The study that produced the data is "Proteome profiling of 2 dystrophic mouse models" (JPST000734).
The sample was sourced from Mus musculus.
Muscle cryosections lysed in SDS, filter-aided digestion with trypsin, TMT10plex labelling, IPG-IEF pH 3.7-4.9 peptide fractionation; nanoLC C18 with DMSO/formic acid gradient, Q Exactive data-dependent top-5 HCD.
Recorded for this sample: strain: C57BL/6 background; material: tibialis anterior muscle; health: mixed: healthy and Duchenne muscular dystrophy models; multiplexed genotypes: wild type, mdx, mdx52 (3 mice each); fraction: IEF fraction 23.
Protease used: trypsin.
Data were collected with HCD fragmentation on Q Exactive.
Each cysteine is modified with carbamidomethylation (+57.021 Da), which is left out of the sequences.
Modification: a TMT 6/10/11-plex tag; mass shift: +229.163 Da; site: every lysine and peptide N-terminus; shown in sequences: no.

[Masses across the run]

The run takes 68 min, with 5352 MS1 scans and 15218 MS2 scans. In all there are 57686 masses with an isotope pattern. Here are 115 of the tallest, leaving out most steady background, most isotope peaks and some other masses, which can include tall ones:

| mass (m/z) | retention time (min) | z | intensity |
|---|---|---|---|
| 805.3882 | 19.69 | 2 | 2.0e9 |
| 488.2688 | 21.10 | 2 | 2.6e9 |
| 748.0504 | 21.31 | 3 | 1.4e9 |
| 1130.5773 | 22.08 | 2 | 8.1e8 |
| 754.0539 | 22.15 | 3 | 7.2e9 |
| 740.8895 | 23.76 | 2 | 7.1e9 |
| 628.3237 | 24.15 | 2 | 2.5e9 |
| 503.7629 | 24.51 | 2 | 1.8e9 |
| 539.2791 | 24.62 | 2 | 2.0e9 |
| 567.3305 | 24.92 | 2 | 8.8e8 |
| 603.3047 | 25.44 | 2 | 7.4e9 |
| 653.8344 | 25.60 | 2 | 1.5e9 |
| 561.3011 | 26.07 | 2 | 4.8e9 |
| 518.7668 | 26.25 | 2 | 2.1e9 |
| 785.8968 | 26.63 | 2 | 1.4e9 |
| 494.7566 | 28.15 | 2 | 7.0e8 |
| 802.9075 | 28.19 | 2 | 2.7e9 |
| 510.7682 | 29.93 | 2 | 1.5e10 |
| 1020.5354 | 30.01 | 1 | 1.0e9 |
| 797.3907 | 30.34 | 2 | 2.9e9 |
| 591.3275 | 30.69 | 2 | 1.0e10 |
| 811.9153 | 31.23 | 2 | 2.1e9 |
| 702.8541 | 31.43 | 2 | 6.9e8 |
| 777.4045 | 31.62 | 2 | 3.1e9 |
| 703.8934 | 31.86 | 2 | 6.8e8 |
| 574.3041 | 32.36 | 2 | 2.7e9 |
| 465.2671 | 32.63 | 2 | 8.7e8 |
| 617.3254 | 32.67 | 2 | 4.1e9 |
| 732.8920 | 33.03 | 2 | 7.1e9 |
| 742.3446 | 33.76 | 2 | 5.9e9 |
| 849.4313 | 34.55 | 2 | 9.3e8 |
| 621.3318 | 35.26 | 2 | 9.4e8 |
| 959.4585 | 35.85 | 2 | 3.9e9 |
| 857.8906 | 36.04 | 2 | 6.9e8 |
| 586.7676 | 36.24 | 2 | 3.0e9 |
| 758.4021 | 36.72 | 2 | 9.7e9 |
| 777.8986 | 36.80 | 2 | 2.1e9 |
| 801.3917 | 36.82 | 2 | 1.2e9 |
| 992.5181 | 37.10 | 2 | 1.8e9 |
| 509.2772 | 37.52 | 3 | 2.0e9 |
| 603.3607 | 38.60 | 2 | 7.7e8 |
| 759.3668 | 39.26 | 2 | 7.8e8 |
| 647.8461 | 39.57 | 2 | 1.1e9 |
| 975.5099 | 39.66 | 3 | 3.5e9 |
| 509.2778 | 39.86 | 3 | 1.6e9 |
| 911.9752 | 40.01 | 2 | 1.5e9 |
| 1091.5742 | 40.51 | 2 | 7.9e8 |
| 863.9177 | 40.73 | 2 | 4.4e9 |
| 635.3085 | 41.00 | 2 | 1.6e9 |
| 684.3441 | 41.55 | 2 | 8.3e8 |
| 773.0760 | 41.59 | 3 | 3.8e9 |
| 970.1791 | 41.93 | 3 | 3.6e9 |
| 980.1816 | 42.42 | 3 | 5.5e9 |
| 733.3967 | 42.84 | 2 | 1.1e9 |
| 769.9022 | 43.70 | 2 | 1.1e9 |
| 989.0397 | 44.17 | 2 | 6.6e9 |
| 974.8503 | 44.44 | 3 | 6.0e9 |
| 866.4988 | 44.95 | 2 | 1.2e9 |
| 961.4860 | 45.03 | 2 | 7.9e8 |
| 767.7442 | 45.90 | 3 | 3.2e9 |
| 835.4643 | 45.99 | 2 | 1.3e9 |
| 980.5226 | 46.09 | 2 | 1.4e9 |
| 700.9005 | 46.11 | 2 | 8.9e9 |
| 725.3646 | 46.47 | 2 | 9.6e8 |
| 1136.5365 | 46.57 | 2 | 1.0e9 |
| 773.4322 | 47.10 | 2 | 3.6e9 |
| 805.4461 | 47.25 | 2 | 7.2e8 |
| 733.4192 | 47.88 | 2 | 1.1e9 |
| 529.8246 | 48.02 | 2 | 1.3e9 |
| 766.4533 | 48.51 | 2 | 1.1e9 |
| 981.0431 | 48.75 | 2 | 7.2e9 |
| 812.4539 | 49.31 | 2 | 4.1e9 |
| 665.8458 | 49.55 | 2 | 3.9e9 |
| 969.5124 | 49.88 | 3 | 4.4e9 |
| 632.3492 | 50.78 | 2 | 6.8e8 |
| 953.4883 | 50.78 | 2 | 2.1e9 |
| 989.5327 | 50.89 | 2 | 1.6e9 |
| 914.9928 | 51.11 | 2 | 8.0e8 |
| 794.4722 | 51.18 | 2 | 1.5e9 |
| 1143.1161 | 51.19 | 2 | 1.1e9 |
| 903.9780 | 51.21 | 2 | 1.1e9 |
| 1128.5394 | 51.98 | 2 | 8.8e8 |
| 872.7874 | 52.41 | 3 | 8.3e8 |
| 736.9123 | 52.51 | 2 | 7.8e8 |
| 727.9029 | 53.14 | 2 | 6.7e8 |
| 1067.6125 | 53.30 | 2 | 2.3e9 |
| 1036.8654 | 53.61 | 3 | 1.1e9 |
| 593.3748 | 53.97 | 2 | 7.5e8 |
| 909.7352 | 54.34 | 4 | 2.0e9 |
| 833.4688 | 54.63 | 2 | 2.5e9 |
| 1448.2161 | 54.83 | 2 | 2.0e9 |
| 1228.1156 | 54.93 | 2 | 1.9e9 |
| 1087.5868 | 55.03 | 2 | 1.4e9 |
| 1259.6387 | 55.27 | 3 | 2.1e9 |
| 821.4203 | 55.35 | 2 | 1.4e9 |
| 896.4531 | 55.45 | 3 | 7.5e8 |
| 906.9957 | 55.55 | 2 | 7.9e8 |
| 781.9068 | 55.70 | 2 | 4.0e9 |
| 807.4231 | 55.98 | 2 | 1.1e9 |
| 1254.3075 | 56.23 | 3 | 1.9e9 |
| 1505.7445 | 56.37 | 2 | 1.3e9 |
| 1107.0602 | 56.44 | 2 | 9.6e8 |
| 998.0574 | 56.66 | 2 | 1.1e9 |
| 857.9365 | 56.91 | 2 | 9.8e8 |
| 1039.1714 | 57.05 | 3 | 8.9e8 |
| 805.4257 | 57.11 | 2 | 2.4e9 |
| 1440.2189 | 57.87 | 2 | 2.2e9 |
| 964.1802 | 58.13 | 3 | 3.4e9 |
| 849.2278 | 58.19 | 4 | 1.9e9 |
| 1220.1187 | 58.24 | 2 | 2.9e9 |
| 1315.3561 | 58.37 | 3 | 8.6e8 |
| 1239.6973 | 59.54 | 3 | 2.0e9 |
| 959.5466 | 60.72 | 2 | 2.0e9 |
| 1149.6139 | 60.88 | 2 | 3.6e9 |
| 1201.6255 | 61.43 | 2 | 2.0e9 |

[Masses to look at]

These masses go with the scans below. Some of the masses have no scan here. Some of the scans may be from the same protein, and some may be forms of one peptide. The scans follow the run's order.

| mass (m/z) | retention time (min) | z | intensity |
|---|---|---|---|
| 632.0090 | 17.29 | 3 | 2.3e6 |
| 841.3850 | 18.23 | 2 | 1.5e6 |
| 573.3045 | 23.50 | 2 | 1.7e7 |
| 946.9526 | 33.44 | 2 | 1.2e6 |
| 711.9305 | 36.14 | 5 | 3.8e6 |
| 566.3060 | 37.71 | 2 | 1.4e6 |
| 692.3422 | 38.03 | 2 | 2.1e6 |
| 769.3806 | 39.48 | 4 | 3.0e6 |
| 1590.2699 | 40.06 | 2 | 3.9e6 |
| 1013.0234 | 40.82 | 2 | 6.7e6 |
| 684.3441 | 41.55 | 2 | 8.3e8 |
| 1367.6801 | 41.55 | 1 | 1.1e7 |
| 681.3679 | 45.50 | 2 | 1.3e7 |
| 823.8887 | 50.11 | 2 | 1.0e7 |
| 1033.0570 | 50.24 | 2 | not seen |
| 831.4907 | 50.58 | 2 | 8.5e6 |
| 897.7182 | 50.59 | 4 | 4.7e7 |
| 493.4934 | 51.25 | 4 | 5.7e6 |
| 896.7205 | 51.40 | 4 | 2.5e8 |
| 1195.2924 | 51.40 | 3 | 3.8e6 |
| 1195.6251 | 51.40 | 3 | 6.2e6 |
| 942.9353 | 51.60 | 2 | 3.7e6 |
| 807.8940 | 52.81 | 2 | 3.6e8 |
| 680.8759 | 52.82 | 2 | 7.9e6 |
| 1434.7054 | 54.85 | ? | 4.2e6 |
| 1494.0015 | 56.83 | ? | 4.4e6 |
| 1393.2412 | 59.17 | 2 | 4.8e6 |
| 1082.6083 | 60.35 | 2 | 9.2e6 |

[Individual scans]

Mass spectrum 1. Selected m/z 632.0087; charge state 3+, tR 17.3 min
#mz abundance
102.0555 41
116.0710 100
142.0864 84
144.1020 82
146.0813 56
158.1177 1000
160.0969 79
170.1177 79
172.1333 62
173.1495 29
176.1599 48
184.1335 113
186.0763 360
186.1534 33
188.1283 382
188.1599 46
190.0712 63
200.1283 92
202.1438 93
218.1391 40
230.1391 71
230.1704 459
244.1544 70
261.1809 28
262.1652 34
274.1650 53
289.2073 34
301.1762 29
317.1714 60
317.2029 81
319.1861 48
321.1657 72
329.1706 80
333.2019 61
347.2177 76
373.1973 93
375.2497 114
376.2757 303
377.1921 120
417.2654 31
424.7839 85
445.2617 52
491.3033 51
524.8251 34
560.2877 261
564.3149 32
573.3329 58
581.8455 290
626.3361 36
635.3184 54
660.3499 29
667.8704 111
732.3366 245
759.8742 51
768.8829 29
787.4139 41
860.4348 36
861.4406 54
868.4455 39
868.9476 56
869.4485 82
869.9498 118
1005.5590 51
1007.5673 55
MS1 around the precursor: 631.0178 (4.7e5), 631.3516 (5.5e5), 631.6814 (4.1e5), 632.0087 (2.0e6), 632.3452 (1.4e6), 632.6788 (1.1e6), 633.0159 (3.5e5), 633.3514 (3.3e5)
Peptide matches:
- SQDGN[+0.9840]NAEKDK, 98%
From: SH3 and cysteine-rich domain-containing protein 3 (Stac3, Q8BZ71)
Peak annotations: imm. E 102.0555, whole tag 230.1704, a1 289.2073, b1 317.2029, y1 376.2757, a2 417.2654, y3++ 424.7839, b2 445.2617, y2 491.3033, y5++ 524.8251, b3 560.2877, y6-NH3++ 573.3329, y6++ 581.8455, parent-NH3+++ 626.3361, y8++ 667.8704, b5 732.3366, b10++ 759.8742

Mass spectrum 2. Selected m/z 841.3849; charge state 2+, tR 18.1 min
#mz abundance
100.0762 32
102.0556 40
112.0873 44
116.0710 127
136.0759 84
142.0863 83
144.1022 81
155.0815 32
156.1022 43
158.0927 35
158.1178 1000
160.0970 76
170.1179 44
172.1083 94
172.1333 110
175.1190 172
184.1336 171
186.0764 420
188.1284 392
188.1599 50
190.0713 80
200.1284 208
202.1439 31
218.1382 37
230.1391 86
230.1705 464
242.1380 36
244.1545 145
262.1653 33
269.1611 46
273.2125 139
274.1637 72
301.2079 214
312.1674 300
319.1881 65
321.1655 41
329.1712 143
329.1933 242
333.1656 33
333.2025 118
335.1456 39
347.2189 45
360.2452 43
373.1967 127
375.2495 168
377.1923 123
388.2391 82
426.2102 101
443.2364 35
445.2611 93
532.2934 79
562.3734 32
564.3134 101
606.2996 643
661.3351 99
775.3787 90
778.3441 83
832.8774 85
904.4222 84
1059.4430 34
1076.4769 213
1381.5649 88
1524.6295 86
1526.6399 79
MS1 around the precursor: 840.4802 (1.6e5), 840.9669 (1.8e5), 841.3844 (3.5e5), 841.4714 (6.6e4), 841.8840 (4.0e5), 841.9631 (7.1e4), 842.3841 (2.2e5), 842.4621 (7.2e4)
Peptide matches:
- ASGSENEGDYNPGR, 99%
From: DNA topoisomerase 2-beta (Top2b, Q64511)
Peak annotations: imm. E 102.0556, imm. R-NH3 112.0873, imm. Y 136.0759, y1-NH3 158.0927, y1 175.1190, whole tag 230.1705, a1 273.2125, b1 301.2079, y3-NH3 312.1674, y3 329.1933, a2 360.2452, b2 388.2391, y4-NH3 426.2102, y4 443.2364, b3 445.2611, b4 532.2934, y5 606.2996, b5 661.3351, b6 775.3787, y7 778.3441, parent-NH3++ 832.8774, b7 904.4222, b9-NH3 1059.4430, b9 1076.4769, y13 1381.5649

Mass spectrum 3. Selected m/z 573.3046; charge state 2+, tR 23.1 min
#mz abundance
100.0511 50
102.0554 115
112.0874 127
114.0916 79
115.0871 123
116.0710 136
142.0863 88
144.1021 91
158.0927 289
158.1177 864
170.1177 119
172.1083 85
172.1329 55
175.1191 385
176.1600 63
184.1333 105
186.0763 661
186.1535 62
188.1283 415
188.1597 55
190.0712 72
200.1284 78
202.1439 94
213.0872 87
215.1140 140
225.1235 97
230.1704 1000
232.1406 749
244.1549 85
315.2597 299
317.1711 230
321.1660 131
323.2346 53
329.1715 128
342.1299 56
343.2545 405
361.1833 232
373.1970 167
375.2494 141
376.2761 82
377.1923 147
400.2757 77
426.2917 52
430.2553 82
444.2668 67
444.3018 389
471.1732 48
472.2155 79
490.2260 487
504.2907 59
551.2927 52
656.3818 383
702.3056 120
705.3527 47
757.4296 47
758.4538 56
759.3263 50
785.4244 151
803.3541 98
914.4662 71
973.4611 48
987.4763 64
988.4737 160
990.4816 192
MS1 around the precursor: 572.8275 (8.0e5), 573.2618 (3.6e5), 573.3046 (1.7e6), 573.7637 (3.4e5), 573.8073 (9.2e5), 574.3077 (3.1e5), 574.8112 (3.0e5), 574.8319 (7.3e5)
Peptide matches:
- ITPDEEGR, 99%
From: Tyrosine-protein phosphatase non-receptor type 3 (Ptpn3, A2ALK8)
Peak annotations: imm. E 102.0554, imm. R-NH3 112.0874, y1-NH3 158.0927, y1 175.1191, y2-NH3 215.1140, whole tag 230.1704, y2 232.1406, a1 315.2597, internal PDE 342.1299, b1 343.2545, y3 361.1833, b2-H2O 426.2917, b2 444.3018, internal PDEE 471.1732, y4-H2O 472.2155, y4 490.2260, b4 656.3818, y6 702.3056, a5 757.4296, b5 785.4244, y7 803.3541, b6 914.4662

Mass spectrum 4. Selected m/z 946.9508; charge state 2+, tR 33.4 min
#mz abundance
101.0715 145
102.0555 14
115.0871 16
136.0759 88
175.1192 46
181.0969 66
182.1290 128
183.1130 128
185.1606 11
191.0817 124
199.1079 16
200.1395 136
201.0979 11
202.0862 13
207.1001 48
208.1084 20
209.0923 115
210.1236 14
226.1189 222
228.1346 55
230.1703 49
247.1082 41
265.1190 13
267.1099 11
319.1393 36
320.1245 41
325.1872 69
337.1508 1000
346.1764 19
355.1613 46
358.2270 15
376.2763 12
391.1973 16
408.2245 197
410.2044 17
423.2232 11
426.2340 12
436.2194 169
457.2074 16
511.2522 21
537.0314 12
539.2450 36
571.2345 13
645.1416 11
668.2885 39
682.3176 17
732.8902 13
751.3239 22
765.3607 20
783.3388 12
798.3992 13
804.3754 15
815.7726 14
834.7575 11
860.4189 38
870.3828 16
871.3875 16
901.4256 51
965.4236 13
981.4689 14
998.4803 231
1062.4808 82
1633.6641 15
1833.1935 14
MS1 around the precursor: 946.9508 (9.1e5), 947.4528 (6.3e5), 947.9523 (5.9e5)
Peptide matches: no peptide assigned

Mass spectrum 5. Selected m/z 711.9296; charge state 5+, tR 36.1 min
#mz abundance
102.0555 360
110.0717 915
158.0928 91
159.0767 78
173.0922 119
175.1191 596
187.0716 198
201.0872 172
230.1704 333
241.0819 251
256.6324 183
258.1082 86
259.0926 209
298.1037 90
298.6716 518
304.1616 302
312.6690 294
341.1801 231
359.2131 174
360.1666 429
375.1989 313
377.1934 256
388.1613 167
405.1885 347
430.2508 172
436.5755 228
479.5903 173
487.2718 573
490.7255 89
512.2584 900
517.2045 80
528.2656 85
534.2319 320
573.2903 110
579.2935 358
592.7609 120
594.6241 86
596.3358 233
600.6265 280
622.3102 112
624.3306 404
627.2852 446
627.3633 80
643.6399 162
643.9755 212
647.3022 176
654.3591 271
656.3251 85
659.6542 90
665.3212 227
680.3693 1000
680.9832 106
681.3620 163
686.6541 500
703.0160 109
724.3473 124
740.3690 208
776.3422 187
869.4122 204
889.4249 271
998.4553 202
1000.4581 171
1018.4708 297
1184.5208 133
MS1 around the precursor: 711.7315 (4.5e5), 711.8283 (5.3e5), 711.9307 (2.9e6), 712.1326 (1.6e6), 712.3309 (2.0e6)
Peptide matches:
- EAGHGPGKDEM[+15.9949]TDEELAEGEEEIDHAER as its M+1 isotope, 90%
- EAGHGP[+15.9949]GKDEMTDEELAEGEEEIDHAER as its M+1 isotope, 10%
From: Calcium-transporting ATPase (Atp2b3, Q0VF55)
Peak annotations for the first candidate: imm. E 102.0555, imm. H 110.0717, y1-NH3 158.0928, internal EG-CO 159.0767, internal AE-CO 173.0922, y1 175.1191, internal EG 187.0716, internal AE 201.0872, whole tag 230.1704, internal EE-H2O 241.0819, y4++ 256.6324, internal AEG 258.1082, internal EE 259.0926, y2 304.1616, b4++ 312.6690, b5++ 341.1801, b1 359.2131, y3 375.1989, b2 430.2508, b9+++ 436.5755, b10+++ 479.5903, b3 487.2718, y8-H2O++ 490.7255, y4 512.2584, y10++ 592.7609, a4 596.3358, b13+++ 600.6265, b4 624.3306, y5 627.2852, internal PGKD 627.3633, b14+++ 643.6399, b14+++ iso1 643.9755, b9++ 654.3591, b15+++ 686.6541, b16+++ 724.3473, y6 740.3690, y7 869.4122, y8 998.4553, y10 1184.5208

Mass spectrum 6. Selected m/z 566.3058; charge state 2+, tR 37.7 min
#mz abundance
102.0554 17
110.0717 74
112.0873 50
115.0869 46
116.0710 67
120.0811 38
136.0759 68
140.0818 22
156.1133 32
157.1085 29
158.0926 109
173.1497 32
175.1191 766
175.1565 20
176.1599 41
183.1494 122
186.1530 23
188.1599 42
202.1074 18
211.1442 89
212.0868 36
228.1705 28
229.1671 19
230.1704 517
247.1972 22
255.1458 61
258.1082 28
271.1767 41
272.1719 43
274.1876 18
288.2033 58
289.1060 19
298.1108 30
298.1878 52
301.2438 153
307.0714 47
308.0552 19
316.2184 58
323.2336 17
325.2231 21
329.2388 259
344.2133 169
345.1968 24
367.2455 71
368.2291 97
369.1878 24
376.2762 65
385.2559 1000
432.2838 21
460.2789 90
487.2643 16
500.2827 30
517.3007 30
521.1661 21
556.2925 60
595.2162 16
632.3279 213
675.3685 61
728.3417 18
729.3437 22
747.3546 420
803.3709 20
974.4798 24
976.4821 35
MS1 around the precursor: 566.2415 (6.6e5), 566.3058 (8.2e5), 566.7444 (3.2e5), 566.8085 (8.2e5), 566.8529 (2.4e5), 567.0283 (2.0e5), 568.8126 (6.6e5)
Peptide matches:
- VMGDDPLR, 99%
From: Glycogen debranching enzyme (Agl, F8VPN4)
Peak annotations: imm. R-NH3 112.0873, y1-H2O 157.1085, y1-NH3 158.0926, y1 175.1191, internal PL-CO 183.1494, internal PL 211.1442, whole tag 230.1704, y2-NH3 271.1767, y2 288.2033, a1 301.2438, b1 329.2388, y3-H2O 367.2455, y3-NH3 368.2291, y3 385.2559, a2 432.2838, b2 460.2789, y4 500.2827, b3 517.3007, b4 632.3279, b5-H2O 729.3437, b5 747.3546, y7 803.3709

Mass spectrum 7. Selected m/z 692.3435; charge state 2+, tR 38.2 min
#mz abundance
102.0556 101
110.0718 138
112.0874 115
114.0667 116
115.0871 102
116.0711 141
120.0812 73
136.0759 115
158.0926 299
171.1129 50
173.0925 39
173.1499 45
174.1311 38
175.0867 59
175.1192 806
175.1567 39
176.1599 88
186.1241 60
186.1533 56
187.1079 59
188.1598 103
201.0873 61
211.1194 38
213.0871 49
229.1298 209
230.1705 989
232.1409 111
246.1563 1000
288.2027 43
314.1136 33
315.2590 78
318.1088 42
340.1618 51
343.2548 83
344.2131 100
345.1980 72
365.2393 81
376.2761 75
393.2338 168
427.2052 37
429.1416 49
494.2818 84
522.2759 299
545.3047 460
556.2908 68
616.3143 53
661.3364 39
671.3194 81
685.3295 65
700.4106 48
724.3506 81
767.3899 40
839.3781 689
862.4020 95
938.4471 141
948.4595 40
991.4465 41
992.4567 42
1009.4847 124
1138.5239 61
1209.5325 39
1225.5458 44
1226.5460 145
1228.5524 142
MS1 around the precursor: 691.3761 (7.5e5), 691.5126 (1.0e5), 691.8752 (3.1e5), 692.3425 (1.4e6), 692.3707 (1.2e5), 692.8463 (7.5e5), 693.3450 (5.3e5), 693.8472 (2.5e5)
Peptide matches:
- YEW[+15.9949]DVAEAR, 90%
From: Elongation factor 2 (Eef2, P58252)
Peak annotations: imm. E 102.0556, imm. R-NH3 112.0874, imm. Y 136.0759, y1-NH3 158.0926, internal VA 171.1129, internal AE-CO 173.0925, y1 175.1192, internal AE 201.0873, y2-NH3 229.1298, whole tag 230.1705, y2 246.1563, internal W[+15.9949]D 318.1088, a1 365.2393, b1 393.2338, a2 494.2818, b2 522.2759, y5 545.3047, b3 724.3506, b4 839.3781, y7 862.4020, b5 938.4471, y8 991.4465, y8 iso1 992.4567, b6 1009.4847, b7 1138.5239

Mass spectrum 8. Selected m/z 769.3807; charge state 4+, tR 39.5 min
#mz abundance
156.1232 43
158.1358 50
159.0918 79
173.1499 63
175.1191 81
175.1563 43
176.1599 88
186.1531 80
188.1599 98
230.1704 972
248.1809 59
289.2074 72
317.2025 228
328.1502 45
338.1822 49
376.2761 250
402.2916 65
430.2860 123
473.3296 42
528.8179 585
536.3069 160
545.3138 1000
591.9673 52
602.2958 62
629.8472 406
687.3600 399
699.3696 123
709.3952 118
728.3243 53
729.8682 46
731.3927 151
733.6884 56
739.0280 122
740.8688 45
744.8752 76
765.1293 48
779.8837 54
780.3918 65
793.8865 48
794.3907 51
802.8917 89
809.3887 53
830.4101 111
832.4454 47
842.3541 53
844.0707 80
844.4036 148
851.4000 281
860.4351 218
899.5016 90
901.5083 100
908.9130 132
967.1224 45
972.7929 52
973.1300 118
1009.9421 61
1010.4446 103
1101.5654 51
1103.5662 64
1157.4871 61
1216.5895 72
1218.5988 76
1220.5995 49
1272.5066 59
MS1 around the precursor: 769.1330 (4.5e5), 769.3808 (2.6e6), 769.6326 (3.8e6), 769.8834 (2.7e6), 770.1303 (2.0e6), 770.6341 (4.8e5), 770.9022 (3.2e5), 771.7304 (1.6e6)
Peptide matches:
- SLDWENPTEREDDSDKYCK, 99%
From: Glycogen debranching enzyme (Agl, F8VPN4)
Peak annotations: imm. W 159.0918, whole tag 230.1704, a1 289.2074, b1 317.2025, internal PTE 328.1502, y1 376.2761, a2 402.2916, b2 430.2860, y4++ 528.8179, y2 536.3069, b3 545.3138, y10+++ 591.9673, y6++ 629.8472, y7++ 687.3600, y3 699.3696, internal PTERED 728.3243, b4 731.3927, y14+++ 739.0280, y8++ 744.8752, parent-NH3++++ 765.1293, b11++ 793.8865, b11++ iso1 794.3907, y9++ 809.3887, a5 832.4454, y16+++ 844.0707, y16+++ iso1 844.4036, b12++ 851.4000, b5 860.4351, b13++ 908.9130, b15++ 1009.9421, b15++ iso1 1010.4446

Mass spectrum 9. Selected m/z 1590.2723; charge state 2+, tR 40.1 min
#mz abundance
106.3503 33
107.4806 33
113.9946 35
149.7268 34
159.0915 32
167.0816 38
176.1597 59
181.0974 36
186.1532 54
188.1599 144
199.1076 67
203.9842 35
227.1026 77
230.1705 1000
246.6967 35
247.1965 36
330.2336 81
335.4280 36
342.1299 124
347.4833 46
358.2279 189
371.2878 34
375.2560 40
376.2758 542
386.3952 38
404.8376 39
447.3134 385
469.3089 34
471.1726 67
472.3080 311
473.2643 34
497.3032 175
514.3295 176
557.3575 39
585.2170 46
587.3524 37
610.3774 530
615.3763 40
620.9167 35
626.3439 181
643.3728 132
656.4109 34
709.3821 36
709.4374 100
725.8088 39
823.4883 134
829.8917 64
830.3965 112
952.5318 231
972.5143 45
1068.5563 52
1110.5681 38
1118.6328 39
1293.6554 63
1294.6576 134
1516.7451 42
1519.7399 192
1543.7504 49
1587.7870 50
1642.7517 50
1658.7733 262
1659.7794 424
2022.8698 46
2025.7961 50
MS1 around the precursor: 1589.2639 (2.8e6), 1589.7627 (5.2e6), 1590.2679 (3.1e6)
Peptide matches:
- QREPTMQWQEDPEPEDENVYAK as its M+2 isotope, 99%
From: NADH dehydrogenase [ubiquinone] 1 beta subcomplex subunit 11, mitochondrial (Ndufb11, O09111)
Peak annotations: imm. W 159.0915, internal PT-H2O 181.0974, internal PT 199.1076, internal EP 227.1026, whole tag 230.1705, a1 330.2336, internal EDP 342.1299, b1 358.2279, y1 376.2758, y2 447.3134, internal EDPE 471.1726, b2-NH3 497.3032, b2 514.3295, internal PEDEN 585.2170, y3 610.3774, a3 615.3763, b3-NH3 626.3439, b3 643.3728, y4 709.4374, y5 823.4883, b11++ 829.8917, b11++ iso1 830.3965, y6 952.5318, b6 972.5143, y9 1293.6554, y9 iso1 1294.6576, y11 1519.7399, b10 1543.7504, b11 1658.7733, b11 iso1 1659.7794

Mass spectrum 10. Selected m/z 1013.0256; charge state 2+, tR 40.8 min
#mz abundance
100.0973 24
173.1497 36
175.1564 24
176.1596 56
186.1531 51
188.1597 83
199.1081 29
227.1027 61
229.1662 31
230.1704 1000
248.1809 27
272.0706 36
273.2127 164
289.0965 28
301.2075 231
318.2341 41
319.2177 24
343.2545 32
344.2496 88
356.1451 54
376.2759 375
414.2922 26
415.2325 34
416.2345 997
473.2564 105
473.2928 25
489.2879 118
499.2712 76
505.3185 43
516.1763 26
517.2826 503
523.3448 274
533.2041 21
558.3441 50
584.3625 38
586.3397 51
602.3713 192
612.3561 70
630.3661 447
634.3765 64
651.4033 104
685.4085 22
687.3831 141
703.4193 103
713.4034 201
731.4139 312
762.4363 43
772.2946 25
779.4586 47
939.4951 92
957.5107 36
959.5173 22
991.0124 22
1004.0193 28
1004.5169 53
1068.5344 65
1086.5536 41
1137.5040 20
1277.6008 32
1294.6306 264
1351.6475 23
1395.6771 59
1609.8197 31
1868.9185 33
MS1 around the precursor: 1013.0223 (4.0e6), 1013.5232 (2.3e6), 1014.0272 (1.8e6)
Peptide matches:
- ADTLTPEECQQFK, 99%
From: Septin-7 (Septin7, O55131)
Peak annotations: internal TP 199.1081, internal PE 227.1027, whole tag 230.1704, a1 273.2127, internal CQ 289.0965, b1 301.2075, internal PEE 356.1451, y1 376.2759, b2 416.2345, a3 489.2879, b3-H2O 499.2712, internal PEEC 516.1763, b3 517.2826, y2 523.3448, a4 602.3713, b4-H2O 612.3561, b4 630.3661, y3-NH3 634.3765, y3 651.4033, a5 703.4193, b5-H2O 713.4034, b5 731.4139, y4-NH3 762.4363, internal PEECQQ 772.2946, y4 779.4586, y5 939.4951, b7 957.5107, parent-H2O++ 1004.0193, parent-NH3++ 1004.5169, y6 1068.5344, b8 1086.5536, y8-NH3 1277.6008, y8 1294.6306, y9 1395.6771, y11 1609.8197

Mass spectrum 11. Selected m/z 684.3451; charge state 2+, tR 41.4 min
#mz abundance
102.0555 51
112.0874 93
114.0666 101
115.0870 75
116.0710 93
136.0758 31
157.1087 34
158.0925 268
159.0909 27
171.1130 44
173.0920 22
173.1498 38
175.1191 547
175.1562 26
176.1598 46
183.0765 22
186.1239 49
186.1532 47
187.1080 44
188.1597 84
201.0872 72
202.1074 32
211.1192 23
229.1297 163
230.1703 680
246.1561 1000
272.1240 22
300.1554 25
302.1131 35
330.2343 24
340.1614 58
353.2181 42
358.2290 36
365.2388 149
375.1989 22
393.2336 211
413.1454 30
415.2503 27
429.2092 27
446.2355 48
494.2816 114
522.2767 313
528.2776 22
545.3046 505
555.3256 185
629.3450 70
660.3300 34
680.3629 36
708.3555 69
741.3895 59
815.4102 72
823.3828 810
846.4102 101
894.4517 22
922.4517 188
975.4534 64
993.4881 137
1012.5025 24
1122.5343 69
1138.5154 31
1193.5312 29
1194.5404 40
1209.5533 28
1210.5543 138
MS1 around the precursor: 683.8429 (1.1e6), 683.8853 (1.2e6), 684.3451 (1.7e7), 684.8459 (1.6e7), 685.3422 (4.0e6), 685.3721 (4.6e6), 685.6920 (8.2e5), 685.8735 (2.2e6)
Relative to scan 7, the neutral mass is about 16.00 Da lighter. The peaks in common include that scan's b1, b2, y1, y2 and y5. Shifted by that mass: that scan's b3 to 708.3555, b4 to 823.3828, b5 to 922.4517, b6 to 993.4881, b7 to 1122.5343.
Peptide matches:
- YEWDVAEAR, 99%
From: Elongation factor 2 (Eef2, P58252)
Peak annotations: imm. E 102.0555, imm. R-NH3 112.0874, imm. Y 136.0758, y1-H2O 157.1087, y1-NH3 158.0925, imm. W 159.0909, internal VA 171.1130, internal AE-CO 173.0920, y1 175.1191, internal AE-H2O 183.0765, internal AE 201.0872, y2-NH3 229.1297, whole tag 230.1703, y2 246.1561, internal AEA 272.1240, internal VAE 300.1554, internal WD 302.1131, a1 365.2388, y3 375.1989, b1 393.2336, y4-NH3 429.2092, y4 446.2355, a2 494.2816, b2 522.2767, y5-NH3 528.2776, y5 545.3046, y6 660.3300, a3 680.3629, b3 708.3555, b4 823.3828, y7 846.4102, a5 894.4517, b5 922.4517, y8 975.4534, b6 993.4881, b7 1122.5343

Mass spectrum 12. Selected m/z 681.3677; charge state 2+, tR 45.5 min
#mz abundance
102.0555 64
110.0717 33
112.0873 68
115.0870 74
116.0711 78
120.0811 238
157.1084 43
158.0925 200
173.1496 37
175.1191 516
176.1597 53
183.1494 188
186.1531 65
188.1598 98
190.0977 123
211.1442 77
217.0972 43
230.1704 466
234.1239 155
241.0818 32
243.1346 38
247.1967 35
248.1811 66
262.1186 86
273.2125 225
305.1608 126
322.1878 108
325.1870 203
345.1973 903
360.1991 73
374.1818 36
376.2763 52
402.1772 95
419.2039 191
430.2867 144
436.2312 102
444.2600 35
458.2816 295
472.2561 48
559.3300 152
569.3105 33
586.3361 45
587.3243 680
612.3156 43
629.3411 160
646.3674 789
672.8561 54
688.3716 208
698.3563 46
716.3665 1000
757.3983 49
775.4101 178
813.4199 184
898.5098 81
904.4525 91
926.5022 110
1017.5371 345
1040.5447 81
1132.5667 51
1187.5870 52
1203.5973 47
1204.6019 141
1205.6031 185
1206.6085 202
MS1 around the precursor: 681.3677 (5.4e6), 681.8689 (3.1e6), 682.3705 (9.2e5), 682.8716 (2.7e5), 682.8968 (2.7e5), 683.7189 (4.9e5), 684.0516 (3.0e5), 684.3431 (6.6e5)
Peptide matches:
- DLEEPINFR, 99%
From: Interleukin-1 receptor accessory protein (Il1rap, Q61730)
Peak annotations: imm. E 102.0555, imm. R-NH3 112.0873, imm. F 120.0811, y1-H2O 157.1084, y1-NH3 158.0925, y1 175.1191, internal PI-CO 183.1494, internal PI 211.1442, whole tag 230.1704, internal NF-CO 234.1239, internal LE 243.1346, internal NF 262.1186, y2-NH3 305.1608, y2 322.1878, internal PIN 325.1870, b1 345.1973, y3-NH3 419.2039, a2 430.2867, y3 436.2312, b2 458.2816, internal PINF 472.2561, a3 559.3300, b3-H2O 569.3105, b3 587.3243, y5-NH3 629.3411, y5 646.3674, parent-NH3++ 672.8561, a4 688.3716, b4-H2O 698.3563, b4 716.3665, y6-H2O 757.3983, y6 775.4101, b5 813.4199, a6 898.5098, y7 904.4525, b6 926.5022, y8 1017.5371, b7 1040.5447

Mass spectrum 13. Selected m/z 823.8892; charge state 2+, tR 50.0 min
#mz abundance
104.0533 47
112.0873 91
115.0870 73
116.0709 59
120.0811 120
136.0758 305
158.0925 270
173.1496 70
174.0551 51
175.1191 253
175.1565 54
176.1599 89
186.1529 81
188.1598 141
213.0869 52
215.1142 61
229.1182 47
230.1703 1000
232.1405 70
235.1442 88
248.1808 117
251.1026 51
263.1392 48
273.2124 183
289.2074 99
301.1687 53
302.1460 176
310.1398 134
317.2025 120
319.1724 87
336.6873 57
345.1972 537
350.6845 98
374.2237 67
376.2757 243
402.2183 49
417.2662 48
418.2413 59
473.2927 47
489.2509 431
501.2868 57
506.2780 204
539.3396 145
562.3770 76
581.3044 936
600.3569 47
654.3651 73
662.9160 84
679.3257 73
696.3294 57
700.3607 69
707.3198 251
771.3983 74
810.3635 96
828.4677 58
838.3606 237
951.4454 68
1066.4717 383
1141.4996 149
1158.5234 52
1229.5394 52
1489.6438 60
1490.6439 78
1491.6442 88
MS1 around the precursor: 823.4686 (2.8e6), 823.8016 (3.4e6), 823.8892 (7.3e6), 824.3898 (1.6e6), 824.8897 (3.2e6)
Peptide matches:
- SGDW[+31.9898]MIDYVSGR, 90%
From: Glycogen debranching enzyme (Agl, F8VPN4)
Peak annotations: imm. M 104.0533, imm. R-NH3 112.0873, imm. Y 136.0758, y1-NH3 158.0925, y1 175.1191, y2-NH3 215.1142, internal ID 229.1182, whole tag 230.1703, y2 232.1405, internal YV-CO 235.1442, internal YV 263.1392, a1 289.2074, y3-NH3 302.1460, b1 317.2025, y3 319.1724, b2 374.2237, y4 418.2413, b3 489.2509, y5 581.3044, a4 679.3257, y6 696.3294, b4 707.3198, a5 810.3635, b5 838.3606, b6 951.4454, b7 1066.4717, y9-NH3 1141.4996, y9 1158.5234, b8 1229.5394

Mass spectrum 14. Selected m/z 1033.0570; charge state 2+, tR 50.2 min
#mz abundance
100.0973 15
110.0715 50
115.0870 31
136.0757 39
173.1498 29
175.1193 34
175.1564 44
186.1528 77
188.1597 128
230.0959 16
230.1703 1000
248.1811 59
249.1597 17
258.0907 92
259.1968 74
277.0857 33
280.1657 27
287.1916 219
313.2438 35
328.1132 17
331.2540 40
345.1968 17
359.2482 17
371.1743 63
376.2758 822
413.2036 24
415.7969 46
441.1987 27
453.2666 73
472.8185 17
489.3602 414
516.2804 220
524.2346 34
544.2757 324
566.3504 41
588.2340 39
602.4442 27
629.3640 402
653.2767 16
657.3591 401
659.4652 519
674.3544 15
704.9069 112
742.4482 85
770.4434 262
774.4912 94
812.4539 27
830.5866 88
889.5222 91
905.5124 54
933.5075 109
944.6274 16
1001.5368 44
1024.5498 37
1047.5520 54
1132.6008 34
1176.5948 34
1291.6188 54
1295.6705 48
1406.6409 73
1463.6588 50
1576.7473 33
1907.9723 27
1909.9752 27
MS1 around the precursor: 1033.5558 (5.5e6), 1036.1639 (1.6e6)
Peptide matches:
- GPCIIYNEDN[+0.9840]GIIK, 99%
From: Large ribosomal subunit protein uL4 (Rpl4, Q9D8E6)
Peak annotations: imm. Y 136.0757, internal PC-CO 230.0959, whole tag 230.1703, internal PC 258.0907, a1 259.1968, b1 287.1916, y1-NH3 359.2482, internal PCI 371.1743, y1 376.2758, y2 489.3602, a3 516.2804, b3 544.2757, y3 602.4442, a4 629.3640, b4 657.3591, y4 659.4652, a5 742.4482, b5 770.4434, y5 774.4912, y6 889.5222, a6 905.5124, b6 933.5075, y7-NH3 1001.5368, parent-NH3++ 1024.5498, b7 1047.5520, y8 1132.6008, b8 1176.5948, b9 1291.6188, y9 1295.6705, b10 1406.6409, b11 1463.6588, b12 1576.7473

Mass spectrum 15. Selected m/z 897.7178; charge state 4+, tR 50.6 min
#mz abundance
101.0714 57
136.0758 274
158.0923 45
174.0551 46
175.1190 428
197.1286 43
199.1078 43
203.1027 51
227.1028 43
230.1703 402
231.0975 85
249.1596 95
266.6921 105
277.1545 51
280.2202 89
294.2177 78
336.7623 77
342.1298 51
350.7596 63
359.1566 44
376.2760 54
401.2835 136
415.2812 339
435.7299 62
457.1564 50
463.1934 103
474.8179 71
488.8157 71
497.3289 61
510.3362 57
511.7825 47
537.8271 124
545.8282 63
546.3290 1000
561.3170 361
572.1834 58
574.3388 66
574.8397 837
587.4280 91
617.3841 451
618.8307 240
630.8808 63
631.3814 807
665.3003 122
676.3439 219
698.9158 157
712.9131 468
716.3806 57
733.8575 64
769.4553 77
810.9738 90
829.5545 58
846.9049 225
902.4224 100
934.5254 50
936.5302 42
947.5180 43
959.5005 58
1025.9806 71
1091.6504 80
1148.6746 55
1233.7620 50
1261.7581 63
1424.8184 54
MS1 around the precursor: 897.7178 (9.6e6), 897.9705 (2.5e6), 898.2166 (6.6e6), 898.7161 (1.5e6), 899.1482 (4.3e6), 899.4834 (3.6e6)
Peptide matches:
- KLEFDGLYITEQPEDDDVKGQW[+3.9949]DR, 85%
From: Ryanodine receptor 1 (Ryr1, E9PZQ0)
Peak annotations: imm. Q 101.0714, imm. Y 136.0758, y1-NH3 158.0923, y1 175.1190, internal PE-CO 199.1078, internal TE-CO 203.1027, internal PE 227.1028, whole tag 230.1703, internal TE 231.0975, internal LY-CO 249.1596, internal LY 277.1545, b1++ 294.2177, internal PED 342.1298, b2++ 350.7596, internal TEQ 359.1566, b3++ 415.2812, internal PEDD 457.1564, y3-NH3 463.1934, b4++ 488.8157, y6++ 511.7825, b5++ 546.3290, y7++ 561.3170, internal PEDDD 572.1834, b6++ 574.8397, b1 587.4280, y8++ 618.8307, b7++ 631.3814, y5 665.3003, y9++ 676.3439, b8++ 712.9131, y10++ 733.8575, b9++ 769.4553, b10-H2O++ 810.9738, b3 829.5545, y12++ 846.9049, y13-NH3++ 902.4224, y15++ 1025.9806, b5 1091.6504, b6 1148.6746, a7 1233.7620, b7 1261.7581, b8 1424.8184

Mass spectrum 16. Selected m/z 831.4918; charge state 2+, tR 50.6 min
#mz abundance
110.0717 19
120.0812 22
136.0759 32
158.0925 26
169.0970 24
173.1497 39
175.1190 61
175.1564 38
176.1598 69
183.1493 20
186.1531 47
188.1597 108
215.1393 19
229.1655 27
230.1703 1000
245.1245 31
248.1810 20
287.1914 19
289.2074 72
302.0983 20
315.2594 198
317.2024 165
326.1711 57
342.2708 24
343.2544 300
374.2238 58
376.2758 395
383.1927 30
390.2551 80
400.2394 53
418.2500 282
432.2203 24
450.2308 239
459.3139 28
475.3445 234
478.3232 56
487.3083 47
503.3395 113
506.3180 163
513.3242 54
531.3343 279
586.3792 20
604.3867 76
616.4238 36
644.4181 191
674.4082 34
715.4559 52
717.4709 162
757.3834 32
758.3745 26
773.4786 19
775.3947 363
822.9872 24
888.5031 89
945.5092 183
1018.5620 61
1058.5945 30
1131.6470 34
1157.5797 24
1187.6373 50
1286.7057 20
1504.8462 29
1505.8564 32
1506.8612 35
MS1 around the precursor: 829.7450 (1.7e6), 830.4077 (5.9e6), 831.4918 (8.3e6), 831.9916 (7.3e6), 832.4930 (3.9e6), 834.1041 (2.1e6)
Peptide matches:
- STLLADDLEVK, 99%
From: Protein EVI2B (Evi2b, Q8VD58)
Peak annotations: internal TL 215.1393, whole tag 230.1703, a1 289.2074, internal ADD 302.0983, b1 317.2024, y1 376.2758, a2 390.2551, b2-H2O 400.2394, b2 418.2500, y2 475.3445, a3 503.3395, b3-H2O 513.3242, b3 531.3343, y3-H2O 586.3792, y3 604.3867, a4 616.4238, b4 644.4181, b5 715.4559, y4 717.4709, b7 945.5092, y7 1018.5620, b8 1058.5945, y8 1131.6470, b9 1187.6373, b10 1286.7057

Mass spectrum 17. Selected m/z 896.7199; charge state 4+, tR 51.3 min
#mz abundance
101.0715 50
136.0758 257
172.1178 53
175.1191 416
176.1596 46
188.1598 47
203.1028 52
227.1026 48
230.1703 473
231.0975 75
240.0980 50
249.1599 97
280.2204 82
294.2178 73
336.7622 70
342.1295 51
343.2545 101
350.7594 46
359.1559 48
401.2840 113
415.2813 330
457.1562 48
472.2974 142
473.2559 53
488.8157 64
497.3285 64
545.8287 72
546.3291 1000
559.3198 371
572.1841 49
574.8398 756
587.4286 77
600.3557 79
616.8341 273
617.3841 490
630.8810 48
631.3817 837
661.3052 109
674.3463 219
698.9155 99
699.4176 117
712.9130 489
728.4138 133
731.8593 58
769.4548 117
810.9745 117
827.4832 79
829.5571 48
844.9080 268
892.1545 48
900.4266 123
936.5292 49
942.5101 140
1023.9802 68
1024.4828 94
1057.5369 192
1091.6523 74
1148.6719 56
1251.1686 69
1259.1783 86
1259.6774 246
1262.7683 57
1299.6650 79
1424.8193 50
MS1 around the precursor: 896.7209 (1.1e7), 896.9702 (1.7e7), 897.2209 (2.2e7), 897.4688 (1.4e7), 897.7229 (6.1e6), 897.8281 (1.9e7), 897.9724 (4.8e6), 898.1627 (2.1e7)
Compared with scan 15, this peptide measures about 3.99 Da lighter. The peaks in common include that scan's b5++, b6, b6++, b7++, b8, b8++, b9++ and y1. Shifted by that mass, divided by the ion's charge: scan 15's y5 to 661.3052, y7++ to 559.3198, y8++ to 616.8341, y9++ to 674.3463, y10++ to 731.8593.
Peptide matches:
- KLEFDGLYITEQPEDDDVKGQWDR, 99%
From: Ryanodine receptor 1 (Ryr1, E9PZQ0)
Peak annotations: imm. Q 101.0715, imm. Y 136.0758, y1 175.1191, internal TE-CO 203.1028, internal PE 227.1026, whole tag 230.1703, internal TE 231.0975, b1++ 294.2178, internal PED 342.1295, b2++ 350.7594, internal TEQ 359.1559, b3++ 415.2813, internal PEDD 457.1562, b4++ 488.8157, b5++ 546.3291, y7++ 559.3198, internal PEDDD 572.1841, b6++ 574.8398, b1 587.4286, y8++ 616.8341, b7++ 631.3817, y5 661.3052, y9++ 674.3463, b8++ 712.9130, y10++ 731.8593, b9++ 769.4548, b10-H2O++ 810.9745, b3 829.5571, y12++ 844.9080, y13-NH3++ 900.4266, y15++ 1023.9802, y15++ iso1 1024.4828, b5 1091.6523, b6 1148.6719, b8 1424.8193

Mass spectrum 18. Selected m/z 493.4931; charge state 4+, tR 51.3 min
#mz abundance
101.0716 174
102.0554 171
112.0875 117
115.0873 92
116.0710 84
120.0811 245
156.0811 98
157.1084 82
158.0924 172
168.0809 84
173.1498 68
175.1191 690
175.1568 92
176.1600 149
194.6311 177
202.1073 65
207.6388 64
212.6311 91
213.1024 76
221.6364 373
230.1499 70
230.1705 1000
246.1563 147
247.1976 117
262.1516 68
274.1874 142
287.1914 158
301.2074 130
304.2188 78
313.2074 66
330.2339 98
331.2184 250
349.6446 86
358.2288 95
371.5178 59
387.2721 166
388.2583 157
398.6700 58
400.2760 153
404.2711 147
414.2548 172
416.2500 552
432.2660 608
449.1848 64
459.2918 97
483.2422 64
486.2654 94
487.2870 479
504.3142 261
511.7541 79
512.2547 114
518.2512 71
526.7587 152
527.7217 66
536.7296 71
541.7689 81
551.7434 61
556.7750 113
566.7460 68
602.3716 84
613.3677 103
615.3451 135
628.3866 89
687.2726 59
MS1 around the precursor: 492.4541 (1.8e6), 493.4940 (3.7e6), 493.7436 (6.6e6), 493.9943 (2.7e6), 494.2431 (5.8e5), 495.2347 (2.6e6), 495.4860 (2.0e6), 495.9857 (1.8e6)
Peptide matches:
- WAQEDFVQSPELVR with a calcium ion in place of two protons (+37.947 Da) (unlocalised), 90%
From: Ryanodine receptor 1 (Ryr1, E9PZQ0)
Peak annotations: imm. Q 101.0716, imm. E 102.0554, imm. R-NH3 112.0875, imm. F 120.0811, y1-H2O 157.1084, y1-NH3 158.0924, y1 175.1191, whole tag 230.1705, y2 274.1874, y3 387.2721, a1 388.2583, b1 416.2500, a2 459.2918, y8++ 483.2422, b2 487.2870, y9++ 556.7750, b3 615.3451

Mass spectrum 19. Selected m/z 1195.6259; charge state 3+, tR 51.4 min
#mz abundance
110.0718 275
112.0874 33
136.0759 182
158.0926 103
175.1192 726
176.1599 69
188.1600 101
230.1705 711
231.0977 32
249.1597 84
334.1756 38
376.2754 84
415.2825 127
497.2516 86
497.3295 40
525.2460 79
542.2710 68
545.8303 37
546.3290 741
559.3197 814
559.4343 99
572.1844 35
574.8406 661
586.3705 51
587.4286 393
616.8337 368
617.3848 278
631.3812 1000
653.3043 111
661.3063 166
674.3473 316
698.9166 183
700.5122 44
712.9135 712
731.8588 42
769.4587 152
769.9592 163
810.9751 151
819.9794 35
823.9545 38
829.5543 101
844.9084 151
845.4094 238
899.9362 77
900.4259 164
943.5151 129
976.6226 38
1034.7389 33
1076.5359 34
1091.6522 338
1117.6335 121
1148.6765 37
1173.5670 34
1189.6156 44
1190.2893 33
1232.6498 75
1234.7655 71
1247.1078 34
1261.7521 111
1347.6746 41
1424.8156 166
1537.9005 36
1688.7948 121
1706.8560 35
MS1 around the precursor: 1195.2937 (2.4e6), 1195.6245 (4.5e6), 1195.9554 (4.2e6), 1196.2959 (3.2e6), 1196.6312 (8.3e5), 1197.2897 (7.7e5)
Peptide matches:
- KLEFDGLYITEQPEDDDVKGQWDR as its M+1 isotope, 99%
From: Ryanodine receptor 1 (Ryr1, E9PZQ0)
Peak annotations: imm. R-NH3 112.0874, imm. Y 136.0759, y1-NH3 158.0926, y1 175.1192, whole tag 230.1705, internal TE 231.0977, internal GLY 334.1756, b3++ 415.2825, b5++ 546.3290, y7++ 559.3197, a1 559.4343, internal PEDDD 572.1844, b6++ 574.8406, b1 587.4286, y8++ 616.8337, b7++ 631.3812, y5 661.3063, y9++ 674.3473, b2 700.5122, b8++ 712.9135, y10++ 731.8588, b9++ 769.4587, b9++ iso1 769.9592, b10-H2O++ 810.9751, b10++ 819.9794, b3 829.5543, y12++ 844.9084, y12++ iso1 845.4094, y13-H2O++ 899.9362, y13-NH3++ 900.4259, b4 976.6226, b5 1091.6522, y7 1117.6335, b6 1148.6765, parent-NH3+++ 1189.6156, y8 1232.6498, y19++ 1247.1078, b7 1261.7521, y9 1347.6746, b8 1424.8156, b9 1537.9005, y12 1688.7948

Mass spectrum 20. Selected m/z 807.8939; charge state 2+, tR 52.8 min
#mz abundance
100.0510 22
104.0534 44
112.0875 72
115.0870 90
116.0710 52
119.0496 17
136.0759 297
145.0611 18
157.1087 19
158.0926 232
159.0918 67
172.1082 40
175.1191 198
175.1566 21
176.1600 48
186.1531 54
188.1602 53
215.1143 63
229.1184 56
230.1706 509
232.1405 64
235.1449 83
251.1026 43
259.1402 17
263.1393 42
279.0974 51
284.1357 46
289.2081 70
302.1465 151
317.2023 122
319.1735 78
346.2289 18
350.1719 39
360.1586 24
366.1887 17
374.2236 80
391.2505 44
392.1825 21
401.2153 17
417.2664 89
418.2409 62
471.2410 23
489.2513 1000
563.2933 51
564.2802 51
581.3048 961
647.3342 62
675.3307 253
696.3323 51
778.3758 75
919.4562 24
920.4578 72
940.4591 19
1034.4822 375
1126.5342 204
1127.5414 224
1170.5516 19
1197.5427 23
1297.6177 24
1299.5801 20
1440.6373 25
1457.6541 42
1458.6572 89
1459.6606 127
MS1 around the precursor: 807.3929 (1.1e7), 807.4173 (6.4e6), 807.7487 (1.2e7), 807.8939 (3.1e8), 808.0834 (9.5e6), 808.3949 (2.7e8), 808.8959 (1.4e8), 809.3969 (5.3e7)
Compared with scan 13, the neutral mass is about 31.99 Da lighter. Recurring here: that scan's b2, b3, y1, y2, y3, y4, y5 and y6. Moved by the same mass: scan 13's b4 to 675.3307, b6 to 919.4562, b7 to 1034.4822, b8 to 1197.5427, y9 to 1126.5342.
Peptide matches:
- SGDWMIDYVSGR, 99%
From: Glycogen debranching enzyme (Agl, F8VPN4)
Peak annotations: imm. M 104.0534, imm. R-NH3 112.0875, imm. Y 136.0759, internal SG 145.0611, y1-H2O 157.1087, y1-NH3 158.0926, imm. W 159.0918, y1 175.1191, y2-NH3 215.1143, internal ID 229.1184, whole tag 230.1706, y2 232.1405, internal YV-CO 235.1449, internal DY-CO 251.1026, internal YV 263.1393, internal DY 279.0974, a1 289.2081, y3-NH3 302.1465, b1 317.2023, y3 319.1735, a2 346.2289, internal YVS 350.1719, internal MID 360.1586, b2 374.2236, internal IDY 392.1825, y4-NH3 401.2153, y4 418.2409, b3-H2O 471.2410, b3 489.2513, y5-H2O 563.2933, y5-NH3 564.2802, y5 581.3048, a4 647.3342, b4 675.3307, y6 696.3323, b6 919.4562, y8 940.4591, b7 1034.4822, y9 1126.5342, y9 iso1 1127.5414, b8 1197.5427

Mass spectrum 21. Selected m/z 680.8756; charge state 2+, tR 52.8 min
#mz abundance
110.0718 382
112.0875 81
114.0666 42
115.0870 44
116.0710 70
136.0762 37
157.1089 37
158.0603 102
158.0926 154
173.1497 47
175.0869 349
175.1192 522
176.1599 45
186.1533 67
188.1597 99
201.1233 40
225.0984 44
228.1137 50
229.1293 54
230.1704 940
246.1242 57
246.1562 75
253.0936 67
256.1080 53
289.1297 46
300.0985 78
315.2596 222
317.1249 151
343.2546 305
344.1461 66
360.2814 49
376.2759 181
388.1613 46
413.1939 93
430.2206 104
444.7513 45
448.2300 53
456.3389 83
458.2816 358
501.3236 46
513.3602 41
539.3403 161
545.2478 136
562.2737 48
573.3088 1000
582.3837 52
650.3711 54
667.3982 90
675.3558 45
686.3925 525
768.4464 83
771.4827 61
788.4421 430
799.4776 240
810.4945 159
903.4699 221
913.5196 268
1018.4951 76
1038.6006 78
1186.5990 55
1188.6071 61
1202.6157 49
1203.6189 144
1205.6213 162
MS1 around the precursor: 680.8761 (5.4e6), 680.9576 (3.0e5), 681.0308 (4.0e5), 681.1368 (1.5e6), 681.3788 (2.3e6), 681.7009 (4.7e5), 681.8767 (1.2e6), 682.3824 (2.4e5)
Peptide matches:
- LDDLINW[+15.9949]AR, 90%
From: NADH dehydrogenase [ubiquinone] iron-sulfur protein 7, mitochondrial (Ndufs7, Q9DC70)
Peak annotations: imm. R-NH3 112.0875, y1-H2O 157.1089, y1-NH3 158.0926, y1 175.1192, y2-NH3 229.1293, whole tag 230.1704, y2 246.1562, internal NW[+15.9949]-CO 289.1297, a1 315.2596, internal NW[+15.9949] 317.1249, b1 343.2546, internal DDL 344.1461, internal NW[+15.9949]A 388.1613, y3-H2O 430.2206, y3 448.2300, b2 458.2816, y4-NH3 545.2478, y4 562.2737, b3 573.3088, y5 675.3558, b4 686.3925, a5 771.4827, y6 788.4421, b5 799.4776, y7 903.4699, b6 913.5196, y8 1018.4951

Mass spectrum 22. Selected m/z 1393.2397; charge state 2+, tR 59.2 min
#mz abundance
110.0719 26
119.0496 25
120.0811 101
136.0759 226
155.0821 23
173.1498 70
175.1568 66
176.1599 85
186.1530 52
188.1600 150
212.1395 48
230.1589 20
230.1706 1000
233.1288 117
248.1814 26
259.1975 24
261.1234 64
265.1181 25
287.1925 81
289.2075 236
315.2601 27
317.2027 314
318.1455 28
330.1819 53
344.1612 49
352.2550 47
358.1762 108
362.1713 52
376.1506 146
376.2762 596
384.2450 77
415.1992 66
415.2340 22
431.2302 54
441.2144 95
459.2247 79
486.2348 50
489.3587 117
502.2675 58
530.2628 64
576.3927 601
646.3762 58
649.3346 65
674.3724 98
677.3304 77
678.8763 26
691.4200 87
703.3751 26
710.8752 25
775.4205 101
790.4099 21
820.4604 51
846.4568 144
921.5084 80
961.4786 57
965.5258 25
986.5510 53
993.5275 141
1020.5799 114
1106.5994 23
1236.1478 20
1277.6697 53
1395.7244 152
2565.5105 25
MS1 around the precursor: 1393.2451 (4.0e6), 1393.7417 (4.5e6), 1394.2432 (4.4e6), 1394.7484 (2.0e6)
Peptide matches:
- SPPYTAFLGNLPYDVTEDSIK, 99%
From: Eukaryotic translation initiation factor 4B (Eif4b, Q8BGD9)
Peak annotations: imm. F 120.0811, imm. Y 136.0759, whole tag 230.1706, internal PY-CO 233.1288, internal PY 261.1234, internal YT 265.1181, a1 289.2075, b1 317.2027, internal PYT-H2O 344.1612, internal PPY 358.1762, internal PYT 362.1713, internal PYD 376.1506, y1 376.2762, internal PPYT 459.2247, y2 489.3587, internal PPYTA 530.2628, y3 576.3927, a4 646.3762, b4 674.3724, internal PPYTAF 677.3304, y4 691.4200, b5 775.4205, y5 820.4604, b6 846.4568, y6 921.5084, a7 965.5258, b7 993.5275, y7 1020.5799, b10 1277.6697, y10 1395.7244

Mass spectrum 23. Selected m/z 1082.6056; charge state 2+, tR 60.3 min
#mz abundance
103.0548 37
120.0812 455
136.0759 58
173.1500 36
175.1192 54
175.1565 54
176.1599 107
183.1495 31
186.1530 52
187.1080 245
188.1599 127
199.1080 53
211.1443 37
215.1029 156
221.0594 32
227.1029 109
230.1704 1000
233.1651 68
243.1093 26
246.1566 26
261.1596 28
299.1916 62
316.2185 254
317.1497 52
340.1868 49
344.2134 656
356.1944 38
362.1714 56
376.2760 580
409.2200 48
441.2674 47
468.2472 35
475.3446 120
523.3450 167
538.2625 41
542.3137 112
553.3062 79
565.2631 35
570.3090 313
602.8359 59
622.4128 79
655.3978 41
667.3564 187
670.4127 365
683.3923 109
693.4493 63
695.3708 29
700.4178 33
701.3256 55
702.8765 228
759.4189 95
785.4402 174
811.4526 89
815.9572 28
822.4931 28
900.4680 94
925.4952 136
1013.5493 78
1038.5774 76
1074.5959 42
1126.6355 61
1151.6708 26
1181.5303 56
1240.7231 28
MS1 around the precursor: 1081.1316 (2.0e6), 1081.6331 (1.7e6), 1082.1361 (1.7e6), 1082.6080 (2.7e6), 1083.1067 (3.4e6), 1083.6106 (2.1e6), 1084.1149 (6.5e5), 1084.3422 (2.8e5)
Peptide matches:
- NPELQNLLLDDFFK, 99%
From: 6-phosphogluconate dehydrogenase, decarboxylating (Pgd, Q9DCD0)
Peak annotations: imm. F 120.0812, internal PE-CO 199.1080, internal PE 227.1029, whole tag 230.1704, internal QN 243.1093, a1 316.2185, internal PEL 340.1868, b1 344.2134, internal LQN 356.1944, y1 376.2760, b2 441.2674, internal PELQ 468.2472, y2 523.3450, a3 542.3137, b3 570.3090, a4 655.3978, y3 670.4127, b4 683.3923, internal PELQNL 695.3708, y4 785.4402, b5 811.4526, y5 900.4680, b6 925.4952, y6 1013.5493, b7 1038.5774, y7 1126.6355, b8 1151.6708

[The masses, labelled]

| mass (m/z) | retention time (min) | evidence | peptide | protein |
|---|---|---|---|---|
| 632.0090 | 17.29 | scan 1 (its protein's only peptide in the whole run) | SQDGN[+0.9840]NAEKDK | Stac3 (rests on one peptide) |
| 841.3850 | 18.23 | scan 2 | ASGSENEGDYNPGR | Top2b |
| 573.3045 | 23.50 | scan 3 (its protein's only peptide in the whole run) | ITPDEEGR | Ptpn3 (rests on one peptide) |
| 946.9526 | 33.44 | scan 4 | unknown | - |
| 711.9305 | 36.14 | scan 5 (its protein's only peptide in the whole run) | EAGHGPGKDEM[+15.9949]TDEELAEGEEEIDHAER as its M+1 isotope (site uncertain) | Atp2b3 (rests on one peptide) |
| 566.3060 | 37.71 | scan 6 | VMGDDPLR | Agl |
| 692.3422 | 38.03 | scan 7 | YEW[+15.9949]DVAEAR | Eef2 |
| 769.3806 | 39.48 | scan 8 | SLDWENPTEREDDSDKYCK | Agl |
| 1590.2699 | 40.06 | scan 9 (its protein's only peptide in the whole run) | QREPTMQWQEDPEPEDENVYAK as its M+2 isotope | Ndufb11 (rests on one peptide) |
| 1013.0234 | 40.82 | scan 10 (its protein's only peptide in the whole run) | ADTLTPEECQQFK | Septin7 (rests on one peptide) |
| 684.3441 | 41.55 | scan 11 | YEWDVAEAR | Eef2 |
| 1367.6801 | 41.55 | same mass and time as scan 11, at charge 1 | YEWDVAEAR | Eef2 |
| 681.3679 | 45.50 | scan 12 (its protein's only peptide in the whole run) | DLEEPINFR | Il1rap (rests on one peptide) |
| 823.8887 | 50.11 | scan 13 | SGDW[+31.9898]MIDYVSGR | Agl |
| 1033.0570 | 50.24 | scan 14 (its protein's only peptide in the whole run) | GPCIIYNEDN[+0.9840]GIIK | Rpl4 (rests on one peptide) |
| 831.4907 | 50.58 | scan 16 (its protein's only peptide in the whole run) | STLLADDLEVK | Evi2b (rests on one peptide) |
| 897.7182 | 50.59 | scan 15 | KLEFDGLYITEQPEDDDVKGQW[+3.9949]DR | Ryr1 |
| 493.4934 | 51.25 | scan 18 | WAQEDFVQSPELVR plus a calcium ion in place of two protons (+37.947 Da), site not determined | Ryr1 |
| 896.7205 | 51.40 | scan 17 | KLEFDGLYITEQPEDDDVKGQWDR | Ryr1 |
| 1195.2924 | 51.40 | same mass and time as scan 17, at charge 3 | KLEFDGLYITEQPEDDDVKGQWDR | Ryr1 |
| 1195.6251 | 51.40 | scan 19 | KLEFDGLYITEQPEDDDVKGQWDR as its M+1 isotope | Ryr1 |
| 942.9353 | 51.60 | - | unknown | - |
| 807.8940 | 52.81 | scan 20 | SGDWMIDYVSGR | Agl |
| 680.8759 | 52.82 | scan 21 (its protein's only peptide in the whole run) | LDDLINW[+15.9949]AR | Ndufs7 (rests on one peptide) |
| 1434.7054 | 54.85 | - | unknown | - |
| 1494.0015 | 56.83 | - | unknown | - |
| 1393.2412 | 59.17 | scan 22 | SPPYTAFLGNLPYDVTEDSIK | Eif4b |
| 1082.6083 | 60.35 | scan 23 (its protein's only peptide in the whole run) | NPELQNLLLDDFFK | Pgd (rests on one peptide) |

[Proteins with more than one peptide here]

- Scans 6, 8, 13 and 20: 3 peptides of Glycogen debranching enzyme (Agl, F8VPN4). These scans cover residues 64-82, 462-469 and 962-973 of its 1532 residues.
- Scans 15, 17, 18 and 19: 2 peptides of Ryanodine receptor 1 (Ryr1, E9PZQ0). These scans cover residues 2106-2119 and 4678-4701 of its 5035 residues.